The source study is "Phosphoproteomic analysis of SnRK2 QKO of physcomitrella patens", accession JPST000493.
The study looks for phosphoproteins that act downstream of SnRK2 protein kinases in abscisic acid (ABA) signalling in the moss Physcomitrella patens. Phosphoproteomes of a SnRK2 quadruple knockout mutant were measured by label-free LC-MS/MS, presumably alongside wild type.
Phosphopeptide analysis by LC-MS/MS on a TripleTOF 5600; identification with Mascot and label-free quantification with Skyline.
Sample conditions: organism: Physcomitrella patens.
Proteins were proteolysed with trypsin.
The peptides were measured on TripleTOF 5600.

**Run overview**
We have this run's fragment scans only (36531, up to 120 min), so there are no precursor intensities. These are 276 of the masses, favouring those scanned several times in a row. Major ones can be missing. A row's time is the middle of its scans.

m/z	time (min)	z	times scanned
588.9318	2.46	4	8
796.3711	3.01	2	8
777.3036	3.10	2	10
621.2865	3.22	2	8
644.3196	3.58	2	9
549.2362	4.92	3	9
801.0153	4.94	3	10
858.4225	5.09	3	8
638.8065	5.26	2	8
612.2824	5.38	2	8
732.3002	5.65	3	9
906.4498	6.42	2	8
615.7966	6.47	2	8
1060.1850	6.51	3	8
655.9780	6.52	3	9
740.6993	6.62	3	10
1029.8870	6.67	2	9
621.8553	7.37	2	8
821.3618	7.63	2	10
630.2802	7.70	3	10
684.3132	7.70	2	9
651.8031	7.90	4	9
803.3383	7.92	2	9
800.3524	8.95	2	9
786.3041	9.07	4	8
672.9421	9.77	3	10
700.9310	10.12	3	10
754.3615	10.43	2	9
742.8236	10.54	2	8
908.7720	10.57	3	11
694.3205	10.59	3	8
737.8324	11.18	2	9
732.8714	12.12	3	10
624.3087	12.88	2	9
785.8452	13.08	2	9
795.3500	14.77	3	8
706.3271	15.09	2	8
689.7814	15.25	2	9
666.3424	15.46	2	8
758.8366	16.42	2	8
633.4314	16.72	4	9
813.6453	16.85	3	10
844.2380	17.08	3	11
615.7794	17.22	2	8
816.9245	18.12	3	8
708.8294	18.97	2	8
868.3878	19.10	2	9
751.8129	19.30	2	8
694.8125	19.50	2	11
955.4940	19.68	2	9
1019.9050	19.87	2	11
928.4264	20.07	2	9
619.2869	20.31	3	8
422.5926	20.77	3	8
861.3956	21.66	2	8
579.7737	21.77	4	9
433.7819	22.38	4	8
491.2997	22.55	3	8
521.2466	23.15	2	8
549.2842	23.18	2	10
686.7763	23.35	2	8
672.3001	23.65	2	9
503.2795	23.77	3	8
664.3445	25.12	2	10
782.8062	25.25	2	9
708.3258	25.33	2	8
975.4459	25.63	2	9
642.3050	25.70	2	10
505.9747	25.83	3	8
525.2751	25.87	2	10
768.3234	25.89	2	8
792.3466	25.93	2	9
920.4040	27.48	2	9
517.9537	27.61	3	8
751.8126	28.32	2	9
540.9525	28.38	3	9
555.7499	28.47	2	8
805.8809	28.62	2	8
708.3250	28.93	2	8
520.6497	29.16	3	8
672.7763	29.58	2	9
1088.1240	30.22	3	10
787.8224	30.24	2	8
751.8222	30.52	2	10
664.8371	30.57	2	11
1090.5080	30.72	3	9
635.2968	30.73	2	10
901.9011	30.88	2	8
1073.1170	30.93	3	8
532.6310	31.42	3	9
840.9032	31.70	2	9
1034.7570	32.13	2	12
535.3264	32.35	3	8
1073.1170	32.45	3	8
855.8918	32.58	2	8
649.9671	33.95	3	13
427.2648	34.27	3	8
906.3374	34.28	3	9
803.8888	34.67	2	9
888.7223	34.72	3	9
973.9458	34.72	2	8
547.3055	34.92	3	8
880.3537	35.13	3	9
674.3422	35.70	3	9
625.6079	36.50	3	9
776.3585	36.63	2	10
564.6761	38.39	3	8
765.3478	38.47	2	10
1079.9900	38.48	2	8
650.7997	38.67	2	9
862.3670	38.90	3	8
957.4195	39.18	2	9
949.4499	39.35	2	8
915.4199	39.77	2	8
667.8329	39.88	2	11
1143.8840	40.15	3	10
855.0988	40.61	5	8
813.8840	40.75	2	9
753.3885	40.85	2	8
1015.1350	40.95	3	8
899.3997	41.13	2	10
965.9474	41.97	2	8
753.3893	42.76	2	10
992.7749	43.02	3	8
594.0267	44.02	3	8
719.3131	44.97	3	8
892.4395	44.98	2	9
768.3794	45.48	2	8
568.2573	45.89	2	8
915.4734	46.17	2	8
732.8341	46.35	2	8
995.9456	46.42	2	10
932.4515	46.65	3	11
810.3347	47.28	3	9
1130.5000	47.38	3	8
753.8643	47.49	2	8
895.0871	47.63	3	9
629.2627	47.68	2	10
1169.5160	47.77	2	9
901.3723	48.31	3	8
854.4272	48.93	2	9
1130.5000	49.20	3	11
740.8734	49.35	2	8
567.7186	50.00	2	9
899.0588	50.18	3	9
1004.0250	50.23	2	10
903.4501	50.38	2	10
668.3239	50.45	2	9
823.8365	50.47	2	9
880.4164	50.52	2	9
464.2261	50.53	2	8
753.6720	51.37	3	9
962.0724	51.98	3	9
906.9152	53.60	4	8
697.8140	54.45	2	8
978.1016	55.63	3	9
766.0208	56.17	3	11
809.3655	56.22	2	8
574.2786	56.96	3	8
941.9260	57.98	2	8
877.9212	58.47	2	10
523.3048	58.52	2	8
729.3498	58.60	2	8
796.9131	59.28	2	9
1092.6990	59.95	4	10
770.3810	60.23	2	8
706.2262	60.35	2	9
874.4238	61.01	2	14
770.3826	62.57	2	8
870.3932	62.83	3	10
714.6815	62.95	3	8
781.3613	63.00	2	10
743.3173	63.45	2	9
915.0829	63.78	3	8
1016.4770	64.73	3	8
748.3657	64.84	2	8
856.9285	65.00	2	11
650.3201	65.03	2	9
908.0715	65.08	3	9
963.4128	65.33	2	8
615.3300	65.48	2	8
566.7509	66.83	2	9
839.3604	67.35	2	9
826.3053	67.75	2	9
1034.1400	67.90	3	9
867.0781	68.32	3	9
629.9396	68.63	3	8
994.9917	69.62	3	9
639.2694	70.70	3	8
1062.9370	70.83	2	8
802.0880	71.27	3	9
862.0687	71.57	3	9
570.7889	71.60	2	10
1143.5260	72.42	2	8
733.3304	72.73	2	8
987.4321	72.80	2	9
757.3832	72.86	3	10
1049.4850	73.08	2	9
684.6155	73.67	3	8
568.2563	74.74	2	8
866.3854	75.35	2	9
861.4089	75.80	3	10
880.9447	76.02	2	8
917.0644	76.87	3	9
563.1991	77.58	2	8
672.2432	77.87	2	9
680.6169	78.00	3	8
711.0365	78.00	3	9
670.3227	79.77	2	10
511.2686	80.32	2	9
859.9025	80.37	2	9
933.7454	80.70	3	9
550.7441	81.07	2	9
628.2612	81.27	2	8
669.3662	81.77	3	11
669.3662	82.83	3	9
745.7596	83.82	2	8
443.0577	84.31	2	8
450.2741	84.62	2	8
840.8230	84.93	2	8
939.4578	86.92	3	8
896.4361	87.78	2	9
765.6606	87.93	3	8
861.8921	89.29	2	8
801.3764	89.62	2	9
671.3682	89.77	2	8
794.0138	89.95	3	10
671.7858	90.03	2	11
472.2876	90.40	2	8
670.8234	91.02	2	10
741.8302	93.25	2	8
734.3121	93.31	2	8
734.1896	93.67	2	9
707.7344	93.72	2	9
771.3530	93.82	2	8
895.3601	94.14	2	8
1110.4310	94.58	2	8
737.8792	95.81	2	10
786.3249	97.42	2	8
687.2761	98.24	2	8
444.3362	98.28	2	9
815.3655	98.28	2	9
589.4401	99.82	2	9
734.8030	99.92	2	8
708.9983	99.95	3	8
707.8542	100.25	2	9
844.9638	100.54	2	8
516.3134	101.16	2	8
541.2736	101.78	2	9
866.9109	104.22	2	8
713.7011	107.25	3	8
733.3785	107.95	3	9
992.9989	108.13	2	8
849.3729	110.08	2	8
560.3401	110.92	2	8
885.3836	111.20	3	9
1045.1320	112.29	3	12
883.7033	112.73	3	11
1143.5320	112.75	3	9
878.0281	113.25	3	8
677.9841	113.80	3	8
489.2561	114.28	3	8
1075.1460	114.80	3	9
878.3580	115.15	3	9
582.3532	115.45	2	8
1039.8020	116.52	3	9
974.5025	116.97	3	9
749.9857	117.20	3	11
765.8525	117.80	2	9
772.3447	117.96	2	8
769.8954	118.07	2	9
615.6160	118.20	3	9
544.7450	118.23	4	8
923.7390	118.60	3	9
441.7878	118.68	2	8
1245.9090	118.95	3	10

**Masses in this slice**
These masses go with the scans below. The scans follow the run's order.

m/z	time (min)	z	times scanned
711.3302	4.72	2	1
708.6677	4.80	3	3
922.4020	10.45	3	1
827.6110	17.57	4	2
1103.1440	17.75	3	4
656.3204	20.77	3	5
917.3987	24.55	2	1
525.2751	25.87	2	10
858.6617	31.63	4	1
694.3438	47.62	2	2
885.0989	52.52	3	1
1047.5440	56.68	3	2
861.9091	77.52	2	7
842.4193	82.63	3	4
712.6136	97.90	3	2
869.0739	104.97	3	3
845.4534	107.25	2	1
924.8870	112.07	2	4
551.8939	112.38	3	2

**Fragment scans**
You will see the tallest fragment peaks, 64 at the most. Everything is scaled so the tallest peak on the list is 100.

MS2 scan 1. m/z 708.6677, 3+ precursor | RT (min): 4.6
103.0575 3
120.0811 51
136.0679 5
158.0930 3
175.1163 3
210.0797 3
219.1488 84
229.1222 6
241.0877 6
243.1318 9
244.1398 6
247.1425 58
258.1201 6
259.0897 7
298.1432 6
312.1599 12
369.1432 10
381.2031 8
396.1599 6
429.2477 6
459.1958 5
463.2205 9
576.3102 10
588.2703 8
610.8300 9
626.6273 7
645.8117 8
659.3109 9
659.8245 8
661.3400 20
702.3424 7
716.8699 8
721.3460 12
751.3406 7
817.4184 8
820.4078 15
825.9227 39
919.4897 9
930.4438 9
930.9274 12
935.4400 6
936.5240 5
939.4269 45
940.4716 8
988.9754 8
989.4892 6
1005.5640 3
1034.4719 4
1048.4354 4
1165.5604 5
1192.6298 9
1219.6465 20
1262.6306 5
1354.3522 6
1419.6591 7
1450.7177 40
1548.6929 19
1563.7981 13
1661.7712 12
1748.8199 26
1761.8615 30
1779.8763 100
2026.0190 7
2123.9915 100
Candidate: FVESLEEQQVVSGGRHS(ph)R
Confidence: fairly high, 95%
Close rivals: FVESLEEQQVVS(ph)GGRHSR - very low, 5%
The peaks do not settle the modification site.
Peak assignments, taking the likeliest candidate:
- imm F, 120.0811
- y1-NH3+, 158.0930
- y1+, 175.1163
- a2+, 219.1488
- y2-H3PO4+, 244.1398
- b2+, 247.1425
- y3-H3PO4+, 381.2031
- b4+, 463.2205
- b5+, 576.3102
- y16+++, 626.6273
- y11++, 645.8117
- y12-H3PO4++, 661.3400
- y15-H3PO4++, 825.9227
- y16-NH3++, 930.9274
- y9-H3PO4+, 936.5240
- y16++, 939.4269
- y17++, 988.9754
- y9+, 1034.4719
- y11-H3PO4+, 1192.6298
- y12+, 1419.6591
- y13-H3PO4+, 1450.7177
- y13+, 1548.6929
- y14-H3PO4+, 1563.7981
- y14+, 1661.7712
- y15+, 1748.8199
- y16-H3PO4+, 1779.8763
- precursor+, 2123.9915

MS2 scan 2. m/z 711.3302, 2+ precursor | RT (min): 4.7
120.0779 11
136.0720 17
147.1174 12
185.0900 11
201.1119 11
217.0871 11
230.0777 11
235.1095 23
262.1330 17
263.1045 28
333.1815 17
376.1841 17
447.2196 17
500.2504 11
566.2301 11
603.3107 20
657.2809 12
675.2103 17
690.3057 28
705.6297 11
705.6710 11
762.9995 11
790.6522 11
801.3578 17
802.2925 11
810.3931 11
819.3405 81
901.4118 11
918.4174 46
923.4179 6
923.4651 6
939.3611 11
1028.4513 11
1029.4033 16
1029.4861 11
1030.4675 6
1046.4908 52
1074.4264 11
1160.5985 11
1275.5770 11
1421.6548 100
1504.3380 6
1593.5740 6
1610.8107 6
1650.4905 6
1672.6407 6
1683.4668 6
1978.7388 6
Candidate: FDIQVEQDNADK
Confidence: high, 99%
Peak assignments:
- imm F, 120.0779
- int(DN), 230.0777
- a2+, 235.1095
- b2+, 263.1045
- y3+, 333.1815
- b3+, 376.1841
- y4+, 447.2196
- b5+, 603.3107
- y6+, 690.3057
- y7+, 819.3405
- y8+, 918.4174
- y9-H2O+, 1028.4513
- y9+, 1046.4908
- precursor+, 1421.6548

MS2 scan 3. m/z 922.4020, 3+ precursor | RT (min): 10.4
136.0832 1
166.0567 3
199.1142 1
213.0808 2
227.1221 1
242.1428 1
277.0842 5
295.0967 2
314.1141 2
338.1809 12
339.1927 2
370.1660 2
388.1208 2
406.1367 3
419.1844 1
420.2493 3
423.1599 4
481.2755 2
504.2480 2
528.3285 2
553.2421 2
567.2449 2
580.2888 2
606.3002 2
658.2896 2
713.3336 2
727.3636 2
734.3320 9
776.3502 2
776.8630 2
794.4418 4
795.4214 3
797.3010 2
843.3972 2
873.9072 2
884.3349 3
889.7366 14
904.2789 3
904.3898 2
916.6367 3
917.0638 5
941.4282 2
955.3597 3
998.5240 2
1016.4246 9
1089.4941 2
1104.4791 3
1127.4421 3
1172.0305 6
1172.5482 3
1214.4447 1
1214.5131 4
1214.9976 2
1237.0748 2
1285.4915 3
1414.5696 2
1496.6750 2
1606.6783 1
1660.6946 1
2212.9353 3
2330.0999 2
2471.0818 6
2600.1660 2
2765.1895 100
Candidate: GPVARGS(ph)REDFVEASTAASDDNDYR
Confidence: fairly high, 90%
Peak assignments:
- y2+, 338.1809
- b10-H3PO4++, 504.2480
- b10++, 553.2421
- y4+, 567.2449
- b14-H3PO4++, 727.3636
- b14++, 776.3502
- y6+, 797.3010
- b8-H2O+, 843.3972
- y7+, 884.3349
- precursor-H3PO4+++, 889.7366
- b18++, 941.4282
- y8+, 955.3597
- y10+, 1127.4421
- y21-H3PO4++, 1172.0305
- y13+, 1414.5696
- y15+, 1660.6946

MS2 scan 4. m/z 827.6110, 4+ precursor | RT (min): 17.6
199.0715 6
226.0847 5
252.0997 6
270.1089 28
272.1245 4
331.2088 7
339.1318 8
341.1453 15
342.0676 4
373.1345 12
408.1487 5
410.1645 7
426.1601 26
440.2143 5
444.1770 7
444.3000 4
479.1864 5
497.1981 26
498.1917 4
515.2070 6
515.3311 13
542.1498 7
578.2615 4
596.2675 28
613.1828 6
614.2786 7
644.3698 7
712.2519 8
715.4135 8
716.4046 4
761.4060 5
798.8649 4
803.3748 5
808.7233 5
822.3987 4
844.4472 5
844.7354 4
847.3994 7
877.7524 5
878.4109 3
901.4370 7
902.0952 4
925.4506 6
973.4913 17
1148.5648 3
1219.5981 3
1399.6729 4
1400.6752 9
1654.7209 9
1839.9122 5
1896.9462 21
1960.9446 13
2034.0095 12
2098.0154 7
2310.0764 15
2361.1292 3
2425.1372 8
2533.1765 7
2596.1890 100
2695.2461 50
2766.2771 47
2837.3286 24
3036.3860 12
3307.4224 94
Candidate: S(ph)SSEAAVGDNPDHGM(ox)ISRPSQDEEAEAIVGR
Confidence: medium, 70%
Close rivals: SS(ph)SEAAVGDNPDHGM(ox)ISRPSQDEEAEAIVGR - very low, 15%; SSS(ph)EAAVGDNPDHGM(ox)ISRPSQDEEAEAIVGR - very low, 15%
The peaks do not settle the modification site.
Peak assignments, taking the likeliest candidate:
- int(EAA), 272.1245
- y3+, 331.2088
- b3+, 342.0676
- b4-H3PO4+, 373.1345
- b5-H3PO4+, 444.1770
- y4+, 444.3000
- b6-H3PO4+, 515.2070
- y5+, 515.3311
- b5+, 542.1498
- b6+, 613.1828
- b7-H3PO4+, 614.2786
- y6+, 644.3698
- b7+, 712.2519
- y7+, 715.4135
- y22+++, 808.7233
- y15++, 822.3987
- y8+, 844.4472
- y9+, 973.4913
- y13+, 1400.6752
- y17-CH4SO+, 1839.9122
- y18-CH4SO+, 1896.9462
- y18+, 1960.9446
- y19-CH4SO+, 2034.0095
- y19+, 2098.0154
- y21+, 2310.0764
- y24+, 2596.1890
- y25+, 2695.2461
- y26+, 2766.2771
- y27+, 2837.3286
- y29-NH3+, 3036.3860
- precursor+, 3307.4224

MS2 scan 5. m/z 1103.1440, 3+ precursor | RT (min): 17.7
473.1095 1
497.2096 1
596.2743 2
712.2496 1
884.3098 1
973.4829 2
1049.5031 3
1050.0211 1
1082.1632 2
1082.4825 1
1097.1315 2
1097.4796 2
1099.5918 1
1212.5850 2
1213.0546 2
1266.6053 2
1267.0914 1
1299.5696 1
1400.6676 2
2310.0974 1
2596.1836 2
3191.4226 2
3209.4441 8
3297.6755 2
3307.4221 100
Candidate: S(ph)SSEAAVGDNPDHGM(ox)ISRPSQDEEAEAIVGR
Confidence: very low, 30%
Close rivals: SSS(ph)EAAVGDNPDHGM(ox)ISRPSQDEEAEAIVGR - very low, 15%; SS(ph)SEAAVGDNPDHGM(ox)ISRPSQDEEAEAIVGR - very low, 15%
The peaks do not settle the modification site.
Peak assignments, taking the likeliest candidate:
- b7+, 712.2496
- b9+, 884.3098
- y9+, 973.4829
- y19++, 1049.5031
- precursor-H2O+++, 1097.1315
- precursor-NH3+++, 1097.4796
- y22++, 1212.5850
- y13+, 1400.6676
- y21+, 2310.0974
- y24+, 2596.1836
- precursor+, 3307.4221

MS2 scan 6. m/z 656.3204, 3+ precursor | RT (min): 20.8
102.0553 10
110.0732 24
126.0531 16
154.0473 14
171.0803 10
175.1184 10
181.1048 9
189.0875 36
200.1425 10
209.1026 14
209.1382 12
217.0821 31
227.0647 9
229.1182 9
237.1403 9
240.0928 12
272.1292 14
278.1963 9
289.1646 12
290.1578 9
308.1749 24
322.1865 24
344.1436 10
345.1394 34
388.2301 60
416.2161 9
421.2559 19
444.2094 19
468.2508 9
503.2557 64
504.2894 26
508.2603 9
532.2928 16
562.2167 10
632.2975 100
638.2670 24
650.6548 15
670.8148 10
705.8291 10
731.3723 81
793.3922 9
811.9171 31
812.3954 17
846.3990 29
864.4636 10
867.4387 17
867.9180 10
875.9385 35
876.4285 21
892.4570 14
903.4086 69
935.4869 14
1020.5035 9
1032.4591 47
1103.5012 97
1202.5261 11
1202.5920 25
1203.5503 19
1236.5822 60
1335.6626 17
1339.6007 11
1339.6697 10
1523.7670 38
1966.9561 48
Candidate: SEQVIAHVAEGDVEDVNR
Confidence: high, 99%
Peak assignments:
- imm E, 102.0553
- imm H, 110.0732
- y1+, 175.1184
- a2+, 189.0875
- int(AH), 209.1026
- b2+, 217.0821
- int(VE), 229.1182
- y2+, 289.1646
- int(IAH), 322.1865
- int(DVE), 344.1436
- b3+, 345.1394
- y3+, 388.2301
- a4+, 416.2161
- int(VIAH), 421.2559
- b4+, 444.2094
- b9++, 468.2508
- y4+, 503.2557
- y5+, 632.2975
- precursor-NH3+++, 650.6548
- y13++, 705.8291
- y6+, 731.3723
- y15++, 811.9171
- y7+, 846.3990
- b8+, 864.4636
- y16-NH3++, 867.4387
- y16++, 875.9385
- y8+, 903.4086
- b9+, 935.4869
- y9+, 1032.4591
- y10+, 1103.5012
- b12+, 1236.5822
- b13+, 1335.6626
- y12+, 1339.6007
- y14+, 1523.7670
- precursor+, 1966.9561

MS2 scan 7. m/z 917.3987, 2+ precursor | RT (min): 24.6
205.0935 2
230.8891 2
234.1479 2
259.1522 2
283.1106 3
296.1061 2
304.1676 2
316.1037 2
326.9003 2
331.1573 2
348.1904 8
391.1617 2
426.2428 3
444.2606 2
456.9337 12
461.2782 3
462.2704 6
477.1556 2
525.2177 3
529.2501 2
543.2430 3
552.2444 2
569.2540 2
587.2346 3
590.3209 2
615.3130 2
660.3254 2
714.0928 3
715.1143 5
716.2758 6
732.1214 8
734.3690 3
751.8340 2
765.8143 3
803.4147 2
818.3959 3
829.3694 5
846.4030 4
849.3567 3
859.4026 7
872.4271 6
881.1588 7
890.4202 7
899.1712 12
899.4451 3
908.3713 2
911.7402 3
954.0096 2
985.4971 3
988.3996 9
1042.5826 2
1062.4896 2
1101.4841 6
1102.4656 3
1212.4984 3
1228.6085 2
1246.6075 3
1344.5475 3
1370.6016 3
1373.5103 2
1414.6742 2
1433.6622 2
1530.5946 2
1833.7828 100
Candidate: GFVGENEISS(ph)GSELNSK
Confidence: low, 50%
Close rivals: GFVGENEIS(ph)SGSELNSK - low, 45%
The peaks do not settle the modification site.
Peak assignments, taking the likeliest candidate:
- b2+, 205.0935
- y2+, 234.1479
- b3+, 304.1676
- y3-NH3+, 331.1573
- y3+, 348.1904
- y4+, 461.2782
- b6-NH3+, 587.2346
- y5+, 590.3209
- y6-NH3+, 660.3254
- b7-NH3+, 716.2758
- y7+, 734.3690
- y14++, 765.8143
- b8-NH3+, 829.3694
- b8+, 846.4030
- y9-H3PO4+, 890.4202
- y9+, 988.3996
- y10+, 1101.4841
- y11-H2O+, 1212.4984
- y12-H3PO4+, 1246.6075
- y12+, 1344.5475
- b13+, 1373.5103
- precursor+, 1833.7828

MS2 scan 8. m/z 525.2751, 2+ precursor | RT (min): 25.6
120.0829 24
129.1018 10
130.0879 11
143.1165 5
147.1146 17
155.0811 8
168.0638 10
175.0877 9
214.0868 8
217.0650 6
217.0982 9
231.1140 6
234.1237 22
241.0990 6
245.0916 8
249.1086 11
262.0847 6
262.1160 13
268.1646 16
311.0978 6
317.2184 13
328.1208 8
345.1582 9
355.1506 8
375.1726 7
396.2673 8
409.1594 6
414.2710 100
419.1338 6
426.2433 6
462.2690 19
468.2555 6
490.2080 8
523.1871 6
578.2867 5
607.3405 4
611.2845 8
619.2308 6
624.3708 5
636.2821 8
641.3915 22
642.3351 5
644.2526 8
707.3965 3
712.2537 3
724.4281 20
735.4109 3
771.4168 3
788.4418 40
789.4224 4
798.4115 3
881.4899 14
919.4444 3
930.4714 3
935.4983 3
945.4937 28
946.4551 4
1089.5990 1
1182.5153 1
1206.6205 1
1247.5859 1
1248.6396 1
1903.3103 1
Candidate: NFM(ox)NLPGIK
Confidence: high, 99%
Peak assignments:
- imm F, 120.0829
- y1-H2O+, 129.1018
- y1-NH3+, 130.0879
- y1+, 147.1146
- int(PG), 155.0811
- a2+, 234.1237
- b2-NH3+, 245.0916
- int(M(ox)N), 262.0847
- b2+, 262.1160
- int(LPG), 268.1646
- y3+, 317.2184
- b3-CH4SO+, 345.1582
- int(M(ox)NL), 375.1726
- b3+, 409.1594
- y4+, 414.2710
- y8++, 468.2555
- b4+, 523.1871
- y6-NH3+, 624.3708
- b5+, 636.2821
- y6+, 641.3915
- y7-NH3+, 771.4168
- y7+, 788.4418
- y8+, 935.4983

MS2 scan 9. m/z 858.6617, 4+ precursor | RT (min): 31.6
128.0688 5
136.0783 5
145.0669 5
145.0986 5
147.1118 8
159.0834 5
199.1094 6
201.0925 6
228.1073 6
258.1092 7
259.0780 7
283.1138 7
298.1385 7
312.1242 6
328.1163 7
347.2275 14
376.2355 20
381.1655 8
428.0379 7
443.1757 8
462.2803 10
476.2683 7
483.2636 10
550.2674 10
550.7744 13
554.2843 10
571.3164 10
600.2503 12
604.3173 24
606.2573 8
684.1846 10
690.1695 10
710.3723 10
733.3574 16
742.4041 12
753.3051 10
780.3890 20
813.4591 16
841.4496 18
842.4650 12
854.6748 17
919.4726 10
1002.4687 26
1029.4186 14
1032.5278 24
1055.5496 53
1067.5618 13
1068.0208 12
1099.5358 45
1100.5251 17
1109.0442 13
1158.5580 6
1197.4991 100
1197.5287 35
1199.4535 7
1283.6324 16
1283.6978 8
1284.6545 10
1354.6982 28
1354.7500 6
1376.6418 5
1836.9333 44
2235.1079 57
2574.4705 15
Candidate: RSDIVNGVVDVEAPKGEAPEATPAS(ph)EEGAETVK
Confidence: fairly high, 90%
Peak assignments:
- y1+, 147.1118
- int(GEA), 258.1092
- int(EAP), 298.1385
- y3+, 347.2275
- y4+, 476.2683
- y11-H3PO4++, 550.2674
- y11-H3PO4++ isotope, 550.7744
- b5-NH3+, 554.2843
- b5+, 571.3164
- a8+, 813.4591
- b8+, 841.4496
- y10-H3PO4+, 1002.4687
- y9+, 1029.4186
- b10+, 1055.5496
- y11-H3PO4+, 1099.5358
- b22-H2O++, 1109.0442
- y11+, 1197.4991
- b13+, 1354.6982
- b18+, 1836.9333
- b22+, 2235.1079

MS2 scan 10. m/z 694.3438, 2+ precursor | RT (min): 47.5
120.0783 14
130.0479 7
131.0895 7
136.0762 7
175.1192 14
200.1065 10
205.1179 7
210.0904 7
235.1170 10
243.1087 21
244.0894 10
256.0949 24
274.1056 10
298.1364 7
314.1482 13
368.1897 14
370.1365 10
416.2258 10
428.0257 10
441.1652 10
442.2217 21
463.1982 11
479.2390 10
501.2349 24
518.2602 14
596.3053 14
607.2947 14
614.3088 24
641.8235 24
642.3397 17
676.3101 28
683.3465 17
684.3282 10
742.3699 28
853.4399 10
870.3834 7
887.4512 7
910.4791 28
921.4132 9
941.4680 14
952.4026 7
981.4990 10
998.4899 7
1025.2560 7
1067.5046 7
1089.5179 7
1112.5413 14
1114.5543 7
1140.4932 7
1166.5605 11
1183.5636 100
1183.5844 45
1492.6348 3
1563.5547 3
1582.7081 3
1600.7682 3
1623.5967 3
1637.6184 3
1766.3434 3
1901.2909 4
Candidate: DSAGGLLQQAGNAVS
Confidence: high, 99%
Peak assignments:
- y2+, 205.1179
- int(AGN), 243.1087
- b3-H2O+, 256.0949
- b3+, 274.1056
- int(AGNA), 314.1482
- b5-H2O+, 370.1365
- b6+, 501.2349
- y6+, 518.2602
- b7-H2O+, 596.3053
- b7+, 614.3088
- b8+, 742.3699
- y9+, 887.4512
- b10+, 941.4680
- b11+, 998.4899
- b12+, 1112.5413
- b13-NH3+, 1166.5605
- b13+, 1183.5636

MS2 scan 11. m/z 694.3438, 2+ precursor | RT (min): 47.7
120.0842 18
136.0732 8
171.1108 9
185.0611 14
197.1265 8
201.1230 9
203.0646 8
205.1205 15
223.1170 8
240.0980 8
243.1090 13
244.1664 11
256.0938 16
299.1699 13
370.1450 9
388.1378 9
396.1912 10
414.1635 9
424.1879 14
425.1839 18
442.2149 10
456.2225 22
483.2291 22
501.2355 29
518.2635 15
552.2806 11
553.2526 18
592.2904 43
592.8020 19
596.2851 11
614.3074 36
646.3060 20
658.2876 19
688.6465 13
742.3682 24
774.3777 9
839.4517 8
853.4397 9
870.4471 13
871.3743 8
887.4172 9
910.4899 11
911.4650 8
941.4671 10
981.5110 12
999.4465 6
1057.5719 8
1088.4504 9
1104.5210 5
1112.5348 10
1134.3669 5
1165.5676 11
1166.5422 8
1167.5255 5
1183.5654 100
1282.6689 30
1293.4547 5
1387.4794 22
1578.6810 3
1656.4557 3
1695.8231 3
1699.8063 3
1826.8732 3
Same precursor as scan 10 and at about the same time. Recurring here: that scan's b6+, b7+, b8+, b10+, b12+, b13+, y2+ and y6+.
Candidate: DSAGGLLQQAGNAVS
Confidence: high, 99%
Peak assignments:
- b2+, 203.0646
- y2+, 205.1205
- int(AGN), 243.1090
- b3-H2O+, 256.0938
- int(AGGL), 299.1699
- b6-H2O+, 483.2291
- b6+, 501.2355
- y6+, 518.2635
- b7+, 614.3074
- y7+, 646.3060
- b8+, 742.3682
- y8+, 774.3777
- b9+, 870.4471
- b10+, 941.4671
- y11+, 1057.5719
- b12+, 1112.5348
- b13-H2O+, 1165.5676
- b13-NH3+, 1166.5422
- b13+, 1183.5654

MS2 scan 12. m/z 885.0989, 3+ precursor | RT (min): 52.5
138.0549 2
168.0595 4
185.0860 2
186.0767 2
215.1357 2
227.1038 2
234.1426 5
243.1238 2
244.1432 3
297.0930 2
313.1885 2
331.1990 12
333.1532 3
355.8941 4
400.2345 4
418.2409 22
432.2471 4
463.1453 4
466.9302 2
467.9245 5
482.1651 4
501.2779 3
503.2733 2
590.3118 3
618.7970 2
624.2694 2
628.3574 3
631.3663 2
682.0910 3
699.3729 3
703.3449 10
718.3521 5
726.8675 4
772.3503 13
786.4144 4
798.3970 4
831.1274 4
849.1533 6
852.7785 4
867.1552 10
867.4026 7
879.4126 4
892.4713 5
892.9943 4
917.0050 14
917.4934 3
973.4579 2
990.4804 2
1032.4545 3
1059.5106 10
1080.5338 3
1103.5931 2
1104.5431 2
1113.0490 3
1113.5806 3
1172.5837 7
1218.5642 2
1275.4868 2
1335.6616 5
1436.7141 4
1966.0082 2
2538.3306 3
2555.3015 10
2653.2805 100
Candidate: RSSLGSDS(ph)PLRQADISALESATPSK
Confidence: high, 98%
Peak assignments:
- y2+, 234.1426
- b2+, 244.1432
- y3-H2O+, 313.1885
- y3+, 331.1990
- y4+, 432.2471
- b5+, 501.2779
- y5+, 503.2733
- y6+, 590.3118
- b11++, 618.7970
- b7+, 703.3449
- b13++, 718.3521
- b14-H3PO4++, 726.8675
- b8-H3PO4+, 772.3503
- b16-NH3++, 867.4026
- precursor-NH3+++, 879.4126
- y17++, 892.4713
- y11+, 1103.5931
- b22-H3PO4++, 1113.0490
- b11-H2O+, 1218.5642
- b19-H3PO4+, 1966.0082
- precursor+, 2653.2805

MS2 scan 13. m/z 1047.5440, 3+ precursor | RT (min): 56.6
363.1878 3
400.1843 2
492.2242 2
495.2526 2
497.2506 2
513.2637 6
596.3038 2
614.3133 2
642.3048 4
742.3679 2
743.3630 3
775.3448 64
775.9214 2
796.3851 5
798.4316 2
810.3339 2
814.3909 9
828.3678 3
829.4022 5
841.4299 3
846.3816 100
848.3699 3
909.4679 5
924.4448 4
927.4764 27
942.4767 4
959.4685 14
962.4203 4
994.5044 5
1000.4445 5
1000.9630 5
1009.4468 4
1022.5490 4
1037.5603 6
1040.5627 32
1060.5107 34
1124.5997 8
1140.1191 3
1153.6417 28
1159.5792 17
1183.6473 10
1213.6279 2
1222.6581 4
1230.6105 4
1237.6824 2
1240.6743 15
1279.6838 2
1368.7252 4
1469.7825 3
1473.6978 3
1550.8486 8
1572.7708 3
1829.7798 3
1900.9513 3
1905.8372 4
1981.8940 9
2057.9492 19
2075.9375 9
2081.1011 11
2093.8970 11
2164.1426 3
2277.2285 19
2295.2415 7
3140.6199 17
Candidate: EAQALETALLLSGATVVDQAVTIAPADESEK
Confidence: high, 99%
Peak assignments:
- y3+, 363.1878
- b4+, 400.1843
- y4+, 492.2242
- b5-H2O+, 495.2526
- b5+, 513.2637
- a6+, 614.3133
- b6+, 642.3048
- b7+, 743.3630
- y7+, 775.3448
- b8-H2O+, 796.3851
- b8+, 814.3909
- y8-H2O+, 828.3678
- y8+, 846.3816
- b9-H2O+, 909.4679
- b9+, 927.4764
- y19-NH3++, 942.4767
- y9+, 959.4685
- y20++, 994.5044
- b10-H2O+, 1022.5490
- b10+, 1040.5627
- y10+, 1060.5107
- b11+, 1153.6417
- y11+, 1159.5792
- b12-H2O+, 1222.6581
- y12+, 1230.6105
- b12+, 1240.6743
- b13-H2O+, 1279.6838
- b14+, 1368.7252
- b15+, 1469.7825
- y14+, 1473.6978
- b16-H2O+, 1550.8486
- y15+, 1572.7708
- y19+, 1900.9513
- b21+, 2081.1011
- b22-H2O+, 2164.1426
- b23-H2O+, 2277.2285
- b23+, 2295.2415
- precursor+, 3140.6199

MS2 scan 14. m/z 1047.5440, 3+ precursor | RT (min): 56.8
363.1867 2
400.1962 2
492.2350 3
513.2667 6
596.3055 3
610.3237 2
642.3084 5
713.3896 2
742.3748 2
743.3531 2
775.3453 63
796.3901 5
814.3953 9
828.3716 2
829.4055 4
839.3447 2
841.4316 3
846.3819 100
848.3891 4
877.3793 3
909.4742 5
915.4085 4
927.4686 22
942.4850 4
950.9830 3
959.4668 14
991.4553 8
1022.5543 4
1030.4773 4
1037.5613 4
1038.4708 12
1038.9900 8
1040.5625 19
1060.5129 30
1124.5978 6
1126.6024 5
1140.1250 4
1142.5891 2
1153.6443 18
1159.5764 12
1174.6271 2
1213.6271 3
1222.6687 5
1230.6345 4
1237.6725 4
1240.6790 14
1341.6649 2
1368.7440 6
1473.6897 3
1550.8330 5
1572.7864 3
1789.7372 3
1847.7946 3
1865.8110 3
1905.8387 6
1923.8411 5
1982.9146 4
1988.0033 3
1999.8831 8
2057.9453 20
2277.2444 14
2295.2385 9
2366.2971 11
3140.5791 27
Same precursor as scan 13 and at about the same time. Shared peaks include scan 13's y7+, y8+, y9+, y10+, y11+, y12+, y14+ and y15+.
Candidate: EAQALETALLLSGATVVDQAVTIAPADESEK
Confidence: high, 99%
Peak assignments:
- y3+, 363.1867
- y4+, 492.2350
- b5+, 513.2667
- b6+, 642.3084
- b7+, 743.3531
- y7+, 775.3453
- b8-H2O+, 796.3901
- b8+, 814.3953
- y8-H2O+, 828.3716
- y8+, 846.3819
- b9-H2O+, 909.4742
- b9+, 927.4686
- y19++, 950.9830
- y9+, 959.4668
- b10-H2O+, 1022.5543
- b10+, 1040.5625
- y10+, 1060.5129
- b11+, 1153.6443
- y11+, 1159.5764
- b12-H2O+, 1222.6687
- y12+, 1230.6345
- b12+, 1240.6790
- y13-NH3+, 1341.6649
- b14+, 1368.7440
- y14+, 1473.6897
- b16-H2O+, 1550.8330
- y15+, 1572.7864
- y20+, 1988.0033
- b23-H2O+, 2277.2444
- b23+, 2295.2385
- b24+, 2366.2971

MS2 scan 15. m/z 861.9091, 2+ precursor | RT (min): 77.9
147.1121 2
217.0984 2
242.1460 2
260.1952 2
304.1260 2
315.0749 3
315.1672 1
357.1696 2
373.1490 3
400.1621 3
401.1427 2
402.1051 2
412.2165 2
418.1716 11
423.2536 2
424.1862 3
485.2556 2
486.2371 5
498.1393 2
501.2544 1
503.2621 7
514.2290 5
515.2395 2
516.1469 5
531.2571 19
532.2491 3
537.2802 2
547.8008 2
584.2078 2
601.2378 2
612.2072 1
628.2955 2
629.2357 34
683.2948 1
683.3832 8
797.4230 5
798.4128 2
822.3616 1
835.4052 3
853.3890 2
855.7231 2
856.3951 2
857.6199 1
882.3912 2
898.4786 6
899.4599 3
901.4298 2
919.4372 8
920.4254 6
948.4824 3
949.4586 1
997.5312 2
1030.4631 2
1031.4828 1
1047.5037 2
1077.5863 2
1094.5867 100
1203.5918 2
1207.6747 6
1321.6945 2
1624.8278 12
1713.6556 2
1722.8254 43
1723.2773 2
Candidate: S(ph)FSNIPVTNPYYIK
Confidence: high, 98%
Peak assignments:
- y1+, 147.1121
- b2-H3PO4+, 217.0984
- y2+, 260.1952
- b3-H3PO4+, 304.1260
- b2+, 315.0749
- int(SNI), 315.1672
- b3+, 402.1051
- int(SNIP), 412.2165
- b4-H3PO4+, 418.1716
- y3+, 423.2536
- int(PYY), 424.1862
- b4-H2O+, 498.1393
- b4+, 516.1469
- b5-H3PO4+, 531.2571
- y9++, 547.8008
- a5+, 601.2378
- b5-NH3+, 612.2072
- b5+, 629.2357
- y5+, 683.3832
- y6+, 797.4230
- precursor-NH3++, 853.3890
- y7+, 898.4786
- y8+, 997.5312
- y9+, 1094.5867
- y10+, 1207.6747
- y11+, 1321.6945

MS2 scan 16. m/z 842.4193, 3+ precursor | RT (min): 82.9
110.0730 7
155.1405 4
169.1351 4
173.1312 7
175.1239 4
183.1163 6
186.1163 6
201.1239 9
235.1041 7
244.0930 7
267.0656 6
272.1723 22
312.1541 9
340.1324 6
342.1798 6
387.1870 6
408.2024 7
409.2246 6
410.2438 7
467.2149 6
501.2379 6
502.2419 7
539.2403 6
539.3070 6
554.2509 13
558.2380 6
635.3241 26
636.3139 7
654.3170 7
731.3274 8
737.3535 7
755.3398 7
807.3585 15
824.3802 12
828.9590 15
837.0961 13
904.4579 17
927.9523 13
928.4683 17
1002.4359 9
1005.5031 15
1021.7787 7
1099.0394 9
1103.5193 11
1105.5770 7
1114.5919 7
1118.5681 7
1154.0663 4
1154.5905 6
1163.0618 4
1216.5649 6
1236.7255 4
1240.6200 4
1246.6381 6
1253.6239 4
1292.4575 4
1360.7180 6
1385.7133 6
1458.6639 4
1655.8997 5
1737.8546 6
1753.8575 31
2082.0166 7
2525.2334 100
Candidate: VTENGGLTPVVNQLTSLS(ph)PEHPR
Confidence: fairly high, 85%
Close rivals: VTENGGLTPVVNQLTS(ph)LSPEHPR - very low, 10%
The peaks do not settle the modification site.
Peak assignments, taking the likeliest candidate:
- imm H, 110.0730
- a2+, 173.1312
- b2-H2O+, 183.1163
- b2+, 201.1239
- y2+, 272.1723
- b3-H2O+, 312.1541
- y3+, 409.2246
- b5+, 501.2379
- y5+, 635.3241
- b7-NH3+, 654.3170
- y8-H3PO4+, 904.4579
- y16++, 927.9523
- y8+, 1002.4359
- y9-H3PO4+, 1005.5031
- y21-H2O++, 1154.0663
- y21++, 1163.0618
- y10+, 1216.5649
- y11-H3PO4+, 1246.6381
- y12-H3PO4+, 1360.7180
- y12+, 1458.6639
- y15-H3PO4+, 1655.8997
- y15+, 1753.8575
- y19+, 2082.0166
- precursor+, 2525.2334

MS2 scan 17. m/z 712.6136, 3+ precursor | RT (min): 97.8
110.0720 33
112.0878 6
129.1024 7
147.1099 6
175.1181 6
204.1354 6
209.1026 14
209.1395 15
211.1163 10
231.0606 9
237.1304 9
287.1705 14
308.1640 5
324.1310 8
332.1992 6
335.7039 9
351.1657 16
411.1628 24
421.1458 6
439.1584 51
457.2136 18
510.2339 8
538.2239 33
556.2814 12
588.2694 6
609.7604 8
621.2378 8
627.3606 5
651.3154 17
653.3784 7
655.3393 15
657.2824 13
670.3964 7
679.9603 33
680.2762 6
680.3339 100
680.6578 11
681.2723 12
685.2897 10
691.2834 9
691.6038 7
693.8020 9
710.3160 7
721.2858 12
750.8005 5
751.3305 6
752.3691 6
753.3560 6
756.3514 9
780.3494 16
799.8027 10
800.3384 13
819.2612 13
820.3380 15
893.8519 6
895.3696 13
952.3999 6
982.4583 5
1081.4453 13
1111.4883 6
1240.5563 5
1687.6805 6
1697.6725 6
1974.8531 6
Candidate: DDAHVLEDGEHVS(ph)GEDM(ox)GK
Confidence: high, 99%
Peak assignments:
- imm H, 110.0720
- y1-H2O+, 129.1024
- y1+, 147.1099
- y2+, 204.1354
- int(AH), 209.1026
- b2+, 231.0606
- y3-CH4SO+, 287.1705
- int(DAH), 324.1310
- y3+, 351.1657
- a4+, 411.1628
- b4-H2O+, 421.1458
- b4+, 439.1584
- a5+, 510.2339
- b5+, 538.2239
- b11++, 609.7604
- y11++, 621.2378
- b6+, 651.3154
- precursor-H3PO4+++, 679.9603
- precursor-CH4SO+++, 691.2834
- b13-H3PO4++, 693.8020
- y7-H3PO4+, 721.2858
- b7+, 780.3494
- y14++, 799.8027
- y15-H3PO4++, 800.3384
- y7+, 819.2612
- y8-H3PO4+, 820.3380
- b8+, 895.3696
- b9+, 952.3999
- b10+, 1081.4453
- b16-H3PO4+, 1687.6805
- y15+, 1697.6725

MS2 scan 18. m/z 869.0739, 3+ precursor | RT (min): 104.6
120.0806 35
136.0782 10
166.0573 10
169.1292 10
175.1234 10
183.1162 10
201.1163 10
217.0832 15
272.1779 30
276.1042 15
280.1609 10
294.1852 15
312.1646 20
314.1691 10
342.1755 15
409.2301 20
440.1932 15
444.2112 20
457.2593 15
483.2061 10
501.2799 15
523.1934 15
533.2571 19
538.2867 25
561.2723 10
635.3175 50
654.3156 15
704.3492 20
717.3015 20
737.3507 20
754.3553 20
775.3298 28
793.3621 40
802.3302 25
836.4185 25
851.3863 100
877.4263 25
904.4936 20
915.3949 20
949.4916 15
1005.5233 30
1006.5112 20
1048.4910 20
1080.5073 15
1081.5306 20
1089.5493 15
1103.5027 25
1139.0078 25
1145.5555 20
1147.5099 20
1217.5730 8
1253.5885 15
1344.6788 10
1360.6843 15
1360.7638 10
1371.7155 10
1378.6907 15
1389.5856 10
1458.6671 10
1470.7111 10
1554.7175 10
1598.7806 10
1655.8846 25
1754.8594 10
Against scan 16, this peptide measures about 79.96 Da heavier. Shared peaks include scan 16's y3+, y5+ and y12+.
Candidate: VTENGGLT(ph)PVVNQLTSLS(ph)PEHPR
Confidence: fairly high, 90%
Close rivals: VT(ph)ENGGLTPVVNQLTSLS(ph)PEHPR - very low, 5%
The peaks do not settle the modification site.
Peak assignments, taking the likeliest candidate:
- b2-H2O+, 183.1162
- int(VNQ), 342.1755
- y3+, 409.2301
- b4+, 444.2112
- y5+, 635.3175
- b7-NH3+, 654.3156
- y6-H3PO4+, 704.3492
- y6+, 802.3302
- precursor-H3PO4+++, 836.4185
- y15++, 877.4263
- y7+, 915.3949
- y9-H3PO4+, 1005.5233
- b10+, 1048.4910
- y20-H3PO4++, 1089.5493
- y9+, 1103.5027
- y22++, 1253.5885
- y12-H3PO4+, 1360.6843
- y12+, 1458.6671
- y15-H3PO4+, 1655.8846

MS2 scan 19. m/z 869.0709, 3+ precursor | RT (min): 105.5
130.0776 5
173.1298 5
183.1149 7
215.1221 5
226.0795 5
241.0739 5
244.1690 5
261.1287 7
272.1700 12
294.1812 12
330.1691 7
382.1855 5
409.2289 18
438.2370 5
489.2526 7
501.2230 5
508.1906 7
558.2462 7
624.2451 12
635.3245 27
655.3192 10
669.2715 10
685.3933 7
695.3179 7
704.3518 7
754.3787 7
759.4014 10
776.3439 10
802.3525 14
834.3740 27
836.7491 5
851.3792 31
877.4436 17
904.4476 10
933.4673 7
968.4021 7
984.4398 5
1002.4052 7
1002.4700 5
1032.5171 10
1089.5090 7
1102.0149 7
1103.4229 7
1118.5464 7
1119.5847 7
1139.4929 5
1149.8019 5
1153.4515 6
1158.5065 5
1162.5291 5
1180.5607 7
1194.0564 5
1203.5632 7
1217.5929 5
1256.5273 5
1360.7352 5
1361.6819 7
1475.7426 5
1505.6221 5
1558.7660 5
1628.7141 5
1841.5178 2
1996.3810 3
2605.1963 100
Same precursor as scan 18. Recurring here: scan 18's y3+, y5+ and y15++.
Candidate: VTENGGLT(ph)PVVNQLTSLS(ph)PEHPR
Confidence: medium, 75%
Close rivals: VTENGGLTPVVNQLTS(ph)LS(ph)PEHPR - very low, 5%
The peaks do not settle the modification site.
Peak assignments, taking the likeliest candidate:
- a2+, 173.1298
- b2-H2O+, 183.1149
- y4-NH3++, 261.1287
- y2+, 272.1700
- b3+, 330.1691
- y3+, 409.2289
- b5+, 501.2230
- b6+, 558.2462
- y5+, 635.3245
- y6-H3PO4+, 704.3518
- b8-H3PO4+, 754.3787
- y15++, 877.4436
- y8-H3PO4+, 904.4476
- y8-H2O+, 984.4398
- y19-H3PO4++, 1032.5171
- b21-H3PO4++, 1118.5464
- b21-H2O++, 1158.5065
- y21-H2O++, 1194.0564
- precursor+, 2605.1963

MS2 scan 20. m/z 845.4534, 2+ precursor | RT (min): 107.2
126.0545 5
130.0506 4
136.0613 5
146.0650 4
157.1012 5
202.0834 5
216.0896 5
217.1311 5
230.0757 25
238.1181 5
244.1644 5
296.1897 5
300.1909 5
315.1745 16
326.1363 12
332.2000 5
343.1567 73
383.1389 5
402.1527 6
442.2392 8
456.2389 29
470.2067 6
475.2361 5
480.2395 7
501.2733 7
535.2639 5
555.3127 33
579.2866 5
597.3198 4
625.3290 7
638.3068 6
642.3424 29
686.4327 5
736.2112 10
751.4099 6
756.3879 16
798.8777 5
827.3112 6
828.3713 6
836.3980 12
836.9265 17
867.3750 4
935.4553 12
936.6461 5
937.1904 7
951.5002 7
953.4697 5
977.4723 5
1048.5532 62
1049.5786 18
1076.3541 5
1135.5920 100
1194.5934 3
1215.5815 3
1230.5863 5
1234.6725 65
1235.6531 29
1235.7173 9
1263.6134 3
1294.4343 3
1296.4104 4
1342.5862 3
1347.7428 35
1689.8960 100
Candidate: NDIIVSPSILSAN(deam)FAK
Confidence: fairly high, 90%
Peak assignments:
- a2+, 202.0834
- b2+, 230.0757
- int(IVS), 300.1909
- b3-NH3+, 326.1363
- b3+, 343.1567
- b4+, 456.2389
- y4+, 480.2395
- b5+, 555.3127
- b6-NH3+, 625.3290
- y6+, 638.3068
- b6+, 642.3424
- y7+, 751.4099
- precursor-NH3++, 836.9265
- y9+, 951.5002
- y10+, 1048.5532
- y11+, 1135.5920
- y12+, 1234.6725
- y13+, 1347.7428
- precursor+, 1689.8960

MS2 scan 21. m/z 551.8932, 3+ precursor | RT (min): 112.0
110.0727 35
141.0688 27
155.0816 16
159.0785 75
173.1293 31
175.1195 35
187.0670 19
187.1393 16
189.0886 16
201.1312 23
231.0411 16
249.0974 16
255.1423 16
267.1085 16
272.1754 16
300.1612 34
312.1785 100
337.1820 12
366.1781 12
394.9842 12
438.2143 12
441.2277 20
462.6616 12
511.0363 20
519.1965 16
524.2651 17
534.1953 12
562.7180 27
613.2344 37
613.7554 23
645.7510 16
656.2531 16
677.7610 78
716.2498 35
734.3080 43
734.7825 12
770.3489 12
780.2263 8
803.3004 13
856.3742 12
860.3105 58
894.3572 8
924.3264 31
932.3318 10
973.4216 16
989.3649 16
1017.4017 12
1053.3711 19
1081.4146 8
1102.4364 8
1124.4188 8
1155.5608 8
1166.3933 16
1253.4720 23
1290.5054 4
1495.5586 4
Candidate: DALTSLGC(gsh)M(ox)EHR
Confidence: fairly high, 90%
Peak assignments:
- imm H, 110.0727
- a2+, 159.0785
- y1+, 175.1195
- b3+, 300.1612
- y2+, 312.1785
- y3+, 441.2277
- y9++, 677.7610
- y10++, 734.3080
- y5-CH4SO+, 932.3318
- y6-CH4SO+, 989.3649
- y6+, 1053.3711
- y8+, 1253.4720

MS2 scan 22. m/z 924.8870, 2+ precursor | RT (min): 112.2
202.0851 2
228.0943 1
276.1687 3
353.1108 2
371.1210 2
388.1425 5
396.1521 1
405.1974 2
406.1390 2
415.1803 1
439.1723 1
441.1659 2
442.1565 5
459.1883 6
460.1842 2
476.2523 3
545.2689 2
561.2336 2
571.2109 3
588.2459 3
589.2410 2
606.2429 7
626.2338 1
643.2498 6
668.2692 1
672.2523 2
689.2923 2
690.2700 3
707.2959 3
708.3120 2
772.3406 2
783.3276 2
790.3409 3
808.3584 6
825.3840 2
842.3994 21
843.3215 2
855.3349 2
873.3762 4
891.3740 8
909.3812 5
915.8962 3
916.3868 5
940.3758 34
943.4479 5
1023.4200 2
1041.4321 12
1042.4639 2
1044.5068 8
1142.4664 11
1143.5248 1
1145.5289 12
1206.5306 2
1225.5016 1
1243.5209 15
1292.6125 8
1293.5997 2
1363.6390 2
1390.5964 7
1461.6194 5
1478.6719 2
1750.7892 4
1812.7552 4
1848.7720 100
Candidate: SNADAFTTTPAES(ph)AETR
Confidence: high, 98%
Peak assignments:
- b2+, 202.0851
- y2+, 276.1687
- b4-NH3+, 371.1210
- b4+, 388.1425
- b5-H2O+, 441.1659
- b5-NH3+, 442.1565
- b5+, 459.1883
- y4+, 476.2523
- y5-H3PO4+, 545.2689
- b6-H2O+, 588.2459
- b6+, 606.2429
- y5+, 643.2498
- b7-H2O+, 689.2923
- b7-NH3+, 690.2700
- b7+, 707.2959
- b8-H2O+, 790.3409
- b8+, 808.3584
- y8-H3PO4+, 842.3994
- y7+, 843.3215
- b9-H2O+, 891.3740
- b9+, 909.3812
- precursor-H2O++, 915.8962
- precursor-NH3++, 916.3868
- y8+, 940.3758
- y9-H3PO4+, 943.4479
- y9-H2O+, 1023.4200
- y9+, 1041.4321
- y10-H3PO4+, 1044.5068
- y10+, 1142.4664
- y11-H3PO4+, 1145.5289
- b12+, 1206.5306
- y11-H2O+, 1225.5016
- y11+, 1243.5209
- y12-H3PO4+, 1292.6125
- y13-H3PO4+, 1363.6390
- y12+, 1390.5964
- y13+, 1461.6194
- y14-H3PO4+, 1478.6719
- precursor+, 1848.7720

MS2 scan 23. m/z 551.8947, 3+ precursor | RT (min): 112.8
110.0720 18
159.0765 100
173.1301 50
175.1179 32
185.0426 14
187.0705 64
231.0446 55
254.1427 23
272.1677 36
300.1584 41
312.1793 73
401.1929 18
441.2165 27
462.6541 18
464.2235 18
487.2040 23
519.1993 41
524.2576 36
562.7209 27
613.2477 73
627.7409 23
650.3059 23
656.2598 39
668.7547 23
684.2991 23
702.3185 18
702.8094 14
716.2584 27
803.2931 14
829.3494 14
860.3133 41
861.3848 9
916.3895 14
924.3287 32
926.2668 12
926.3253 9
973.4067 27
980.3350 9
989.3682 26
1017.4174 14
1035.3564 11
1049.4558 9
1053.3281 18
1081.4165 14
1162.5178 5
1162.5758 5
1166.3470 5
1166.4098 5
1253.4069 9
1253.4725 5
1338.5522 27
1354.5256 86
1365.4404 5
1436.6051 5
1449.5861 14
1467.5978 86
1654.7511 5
Same precursor as scan 21. Shared peaks include that scan's b3+, y1+, y2+, y3+ and y8+.
Candidate: DALTSLGC(gsh)M(ox)EHR
Confidence: medium, 80%
Peak assignments:
- imm H, 110.0720
- a2+, 159.0765
- y1+, 175.1179
- b2+, 187.0705
- b3+, 300.1584
- y2+, 312.1793
- y3+, 441.2165
- y4-CH4SO+, 524.2576
- y9-H2O++, 668.7547
- y6-H2O+, 1035.3564
- y8+, 1253.4725
- y9+, 1354.5256
- y10-H2O+, 1449.5861
- y10+, 1467.5978

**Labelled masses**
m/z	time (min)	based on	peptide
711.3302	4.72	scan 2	FDIQVEQDNADK
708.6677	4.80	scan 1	FVESLEEQQVVSGGRHS(ph)R (site uncertain)
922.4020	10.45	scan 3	GPVARGS(ph)REDFVEASTAASDDNDYR
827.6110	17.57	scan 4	S(ph)SSEAAVGDNPDHGM(ox)ISRPSQDEEAEAIVGR (site uncertain)
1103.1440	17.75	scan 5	S(ph)SSEAAVGDNPDHGM(ox)ISRPSQDEEAEAIVGR (only a guess)
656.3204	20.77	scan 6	SEQVIAHVAEGDVEDVNR
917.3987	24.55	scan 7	GFVGENEISS(ph)GSELNSK (site uncertain)
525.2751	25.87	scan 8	NFM(ox)NLPGIK
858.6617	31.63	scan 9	RSDIVNGVVDVEAPKGEAPEATPAS(ph)EEGAETVK
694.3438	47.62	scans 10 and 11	DSAGGLLQQAGNAVS
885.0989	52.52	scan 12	RSSLGSDS(ph)PLRQADISALESATPSK
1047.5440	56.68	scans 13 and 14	EAQALETALLLSGATVVDQAVTIAPADESEK
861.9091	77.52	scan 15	S(ph)FSNIPVTNPYYIK
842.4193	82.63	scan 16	VTENGGLTPVVNQLTSLS(ph)PEHPR (site uncertain)
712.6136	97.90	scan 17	DDAHVLEDGEHVS(ph)GEDM(ox)GK
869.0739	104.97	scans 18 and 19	VTENGGLT(ph)PVVNQLTSLS(ph)PEHPR (site uncertain)
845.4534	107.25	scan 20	NDIIVSPSILSAN(deam)FAK
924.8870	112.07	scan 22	SNADAFTTTPAES(ph)AETR
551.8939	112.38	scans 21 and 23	DALTSLGC(gsh)M(ox)EHR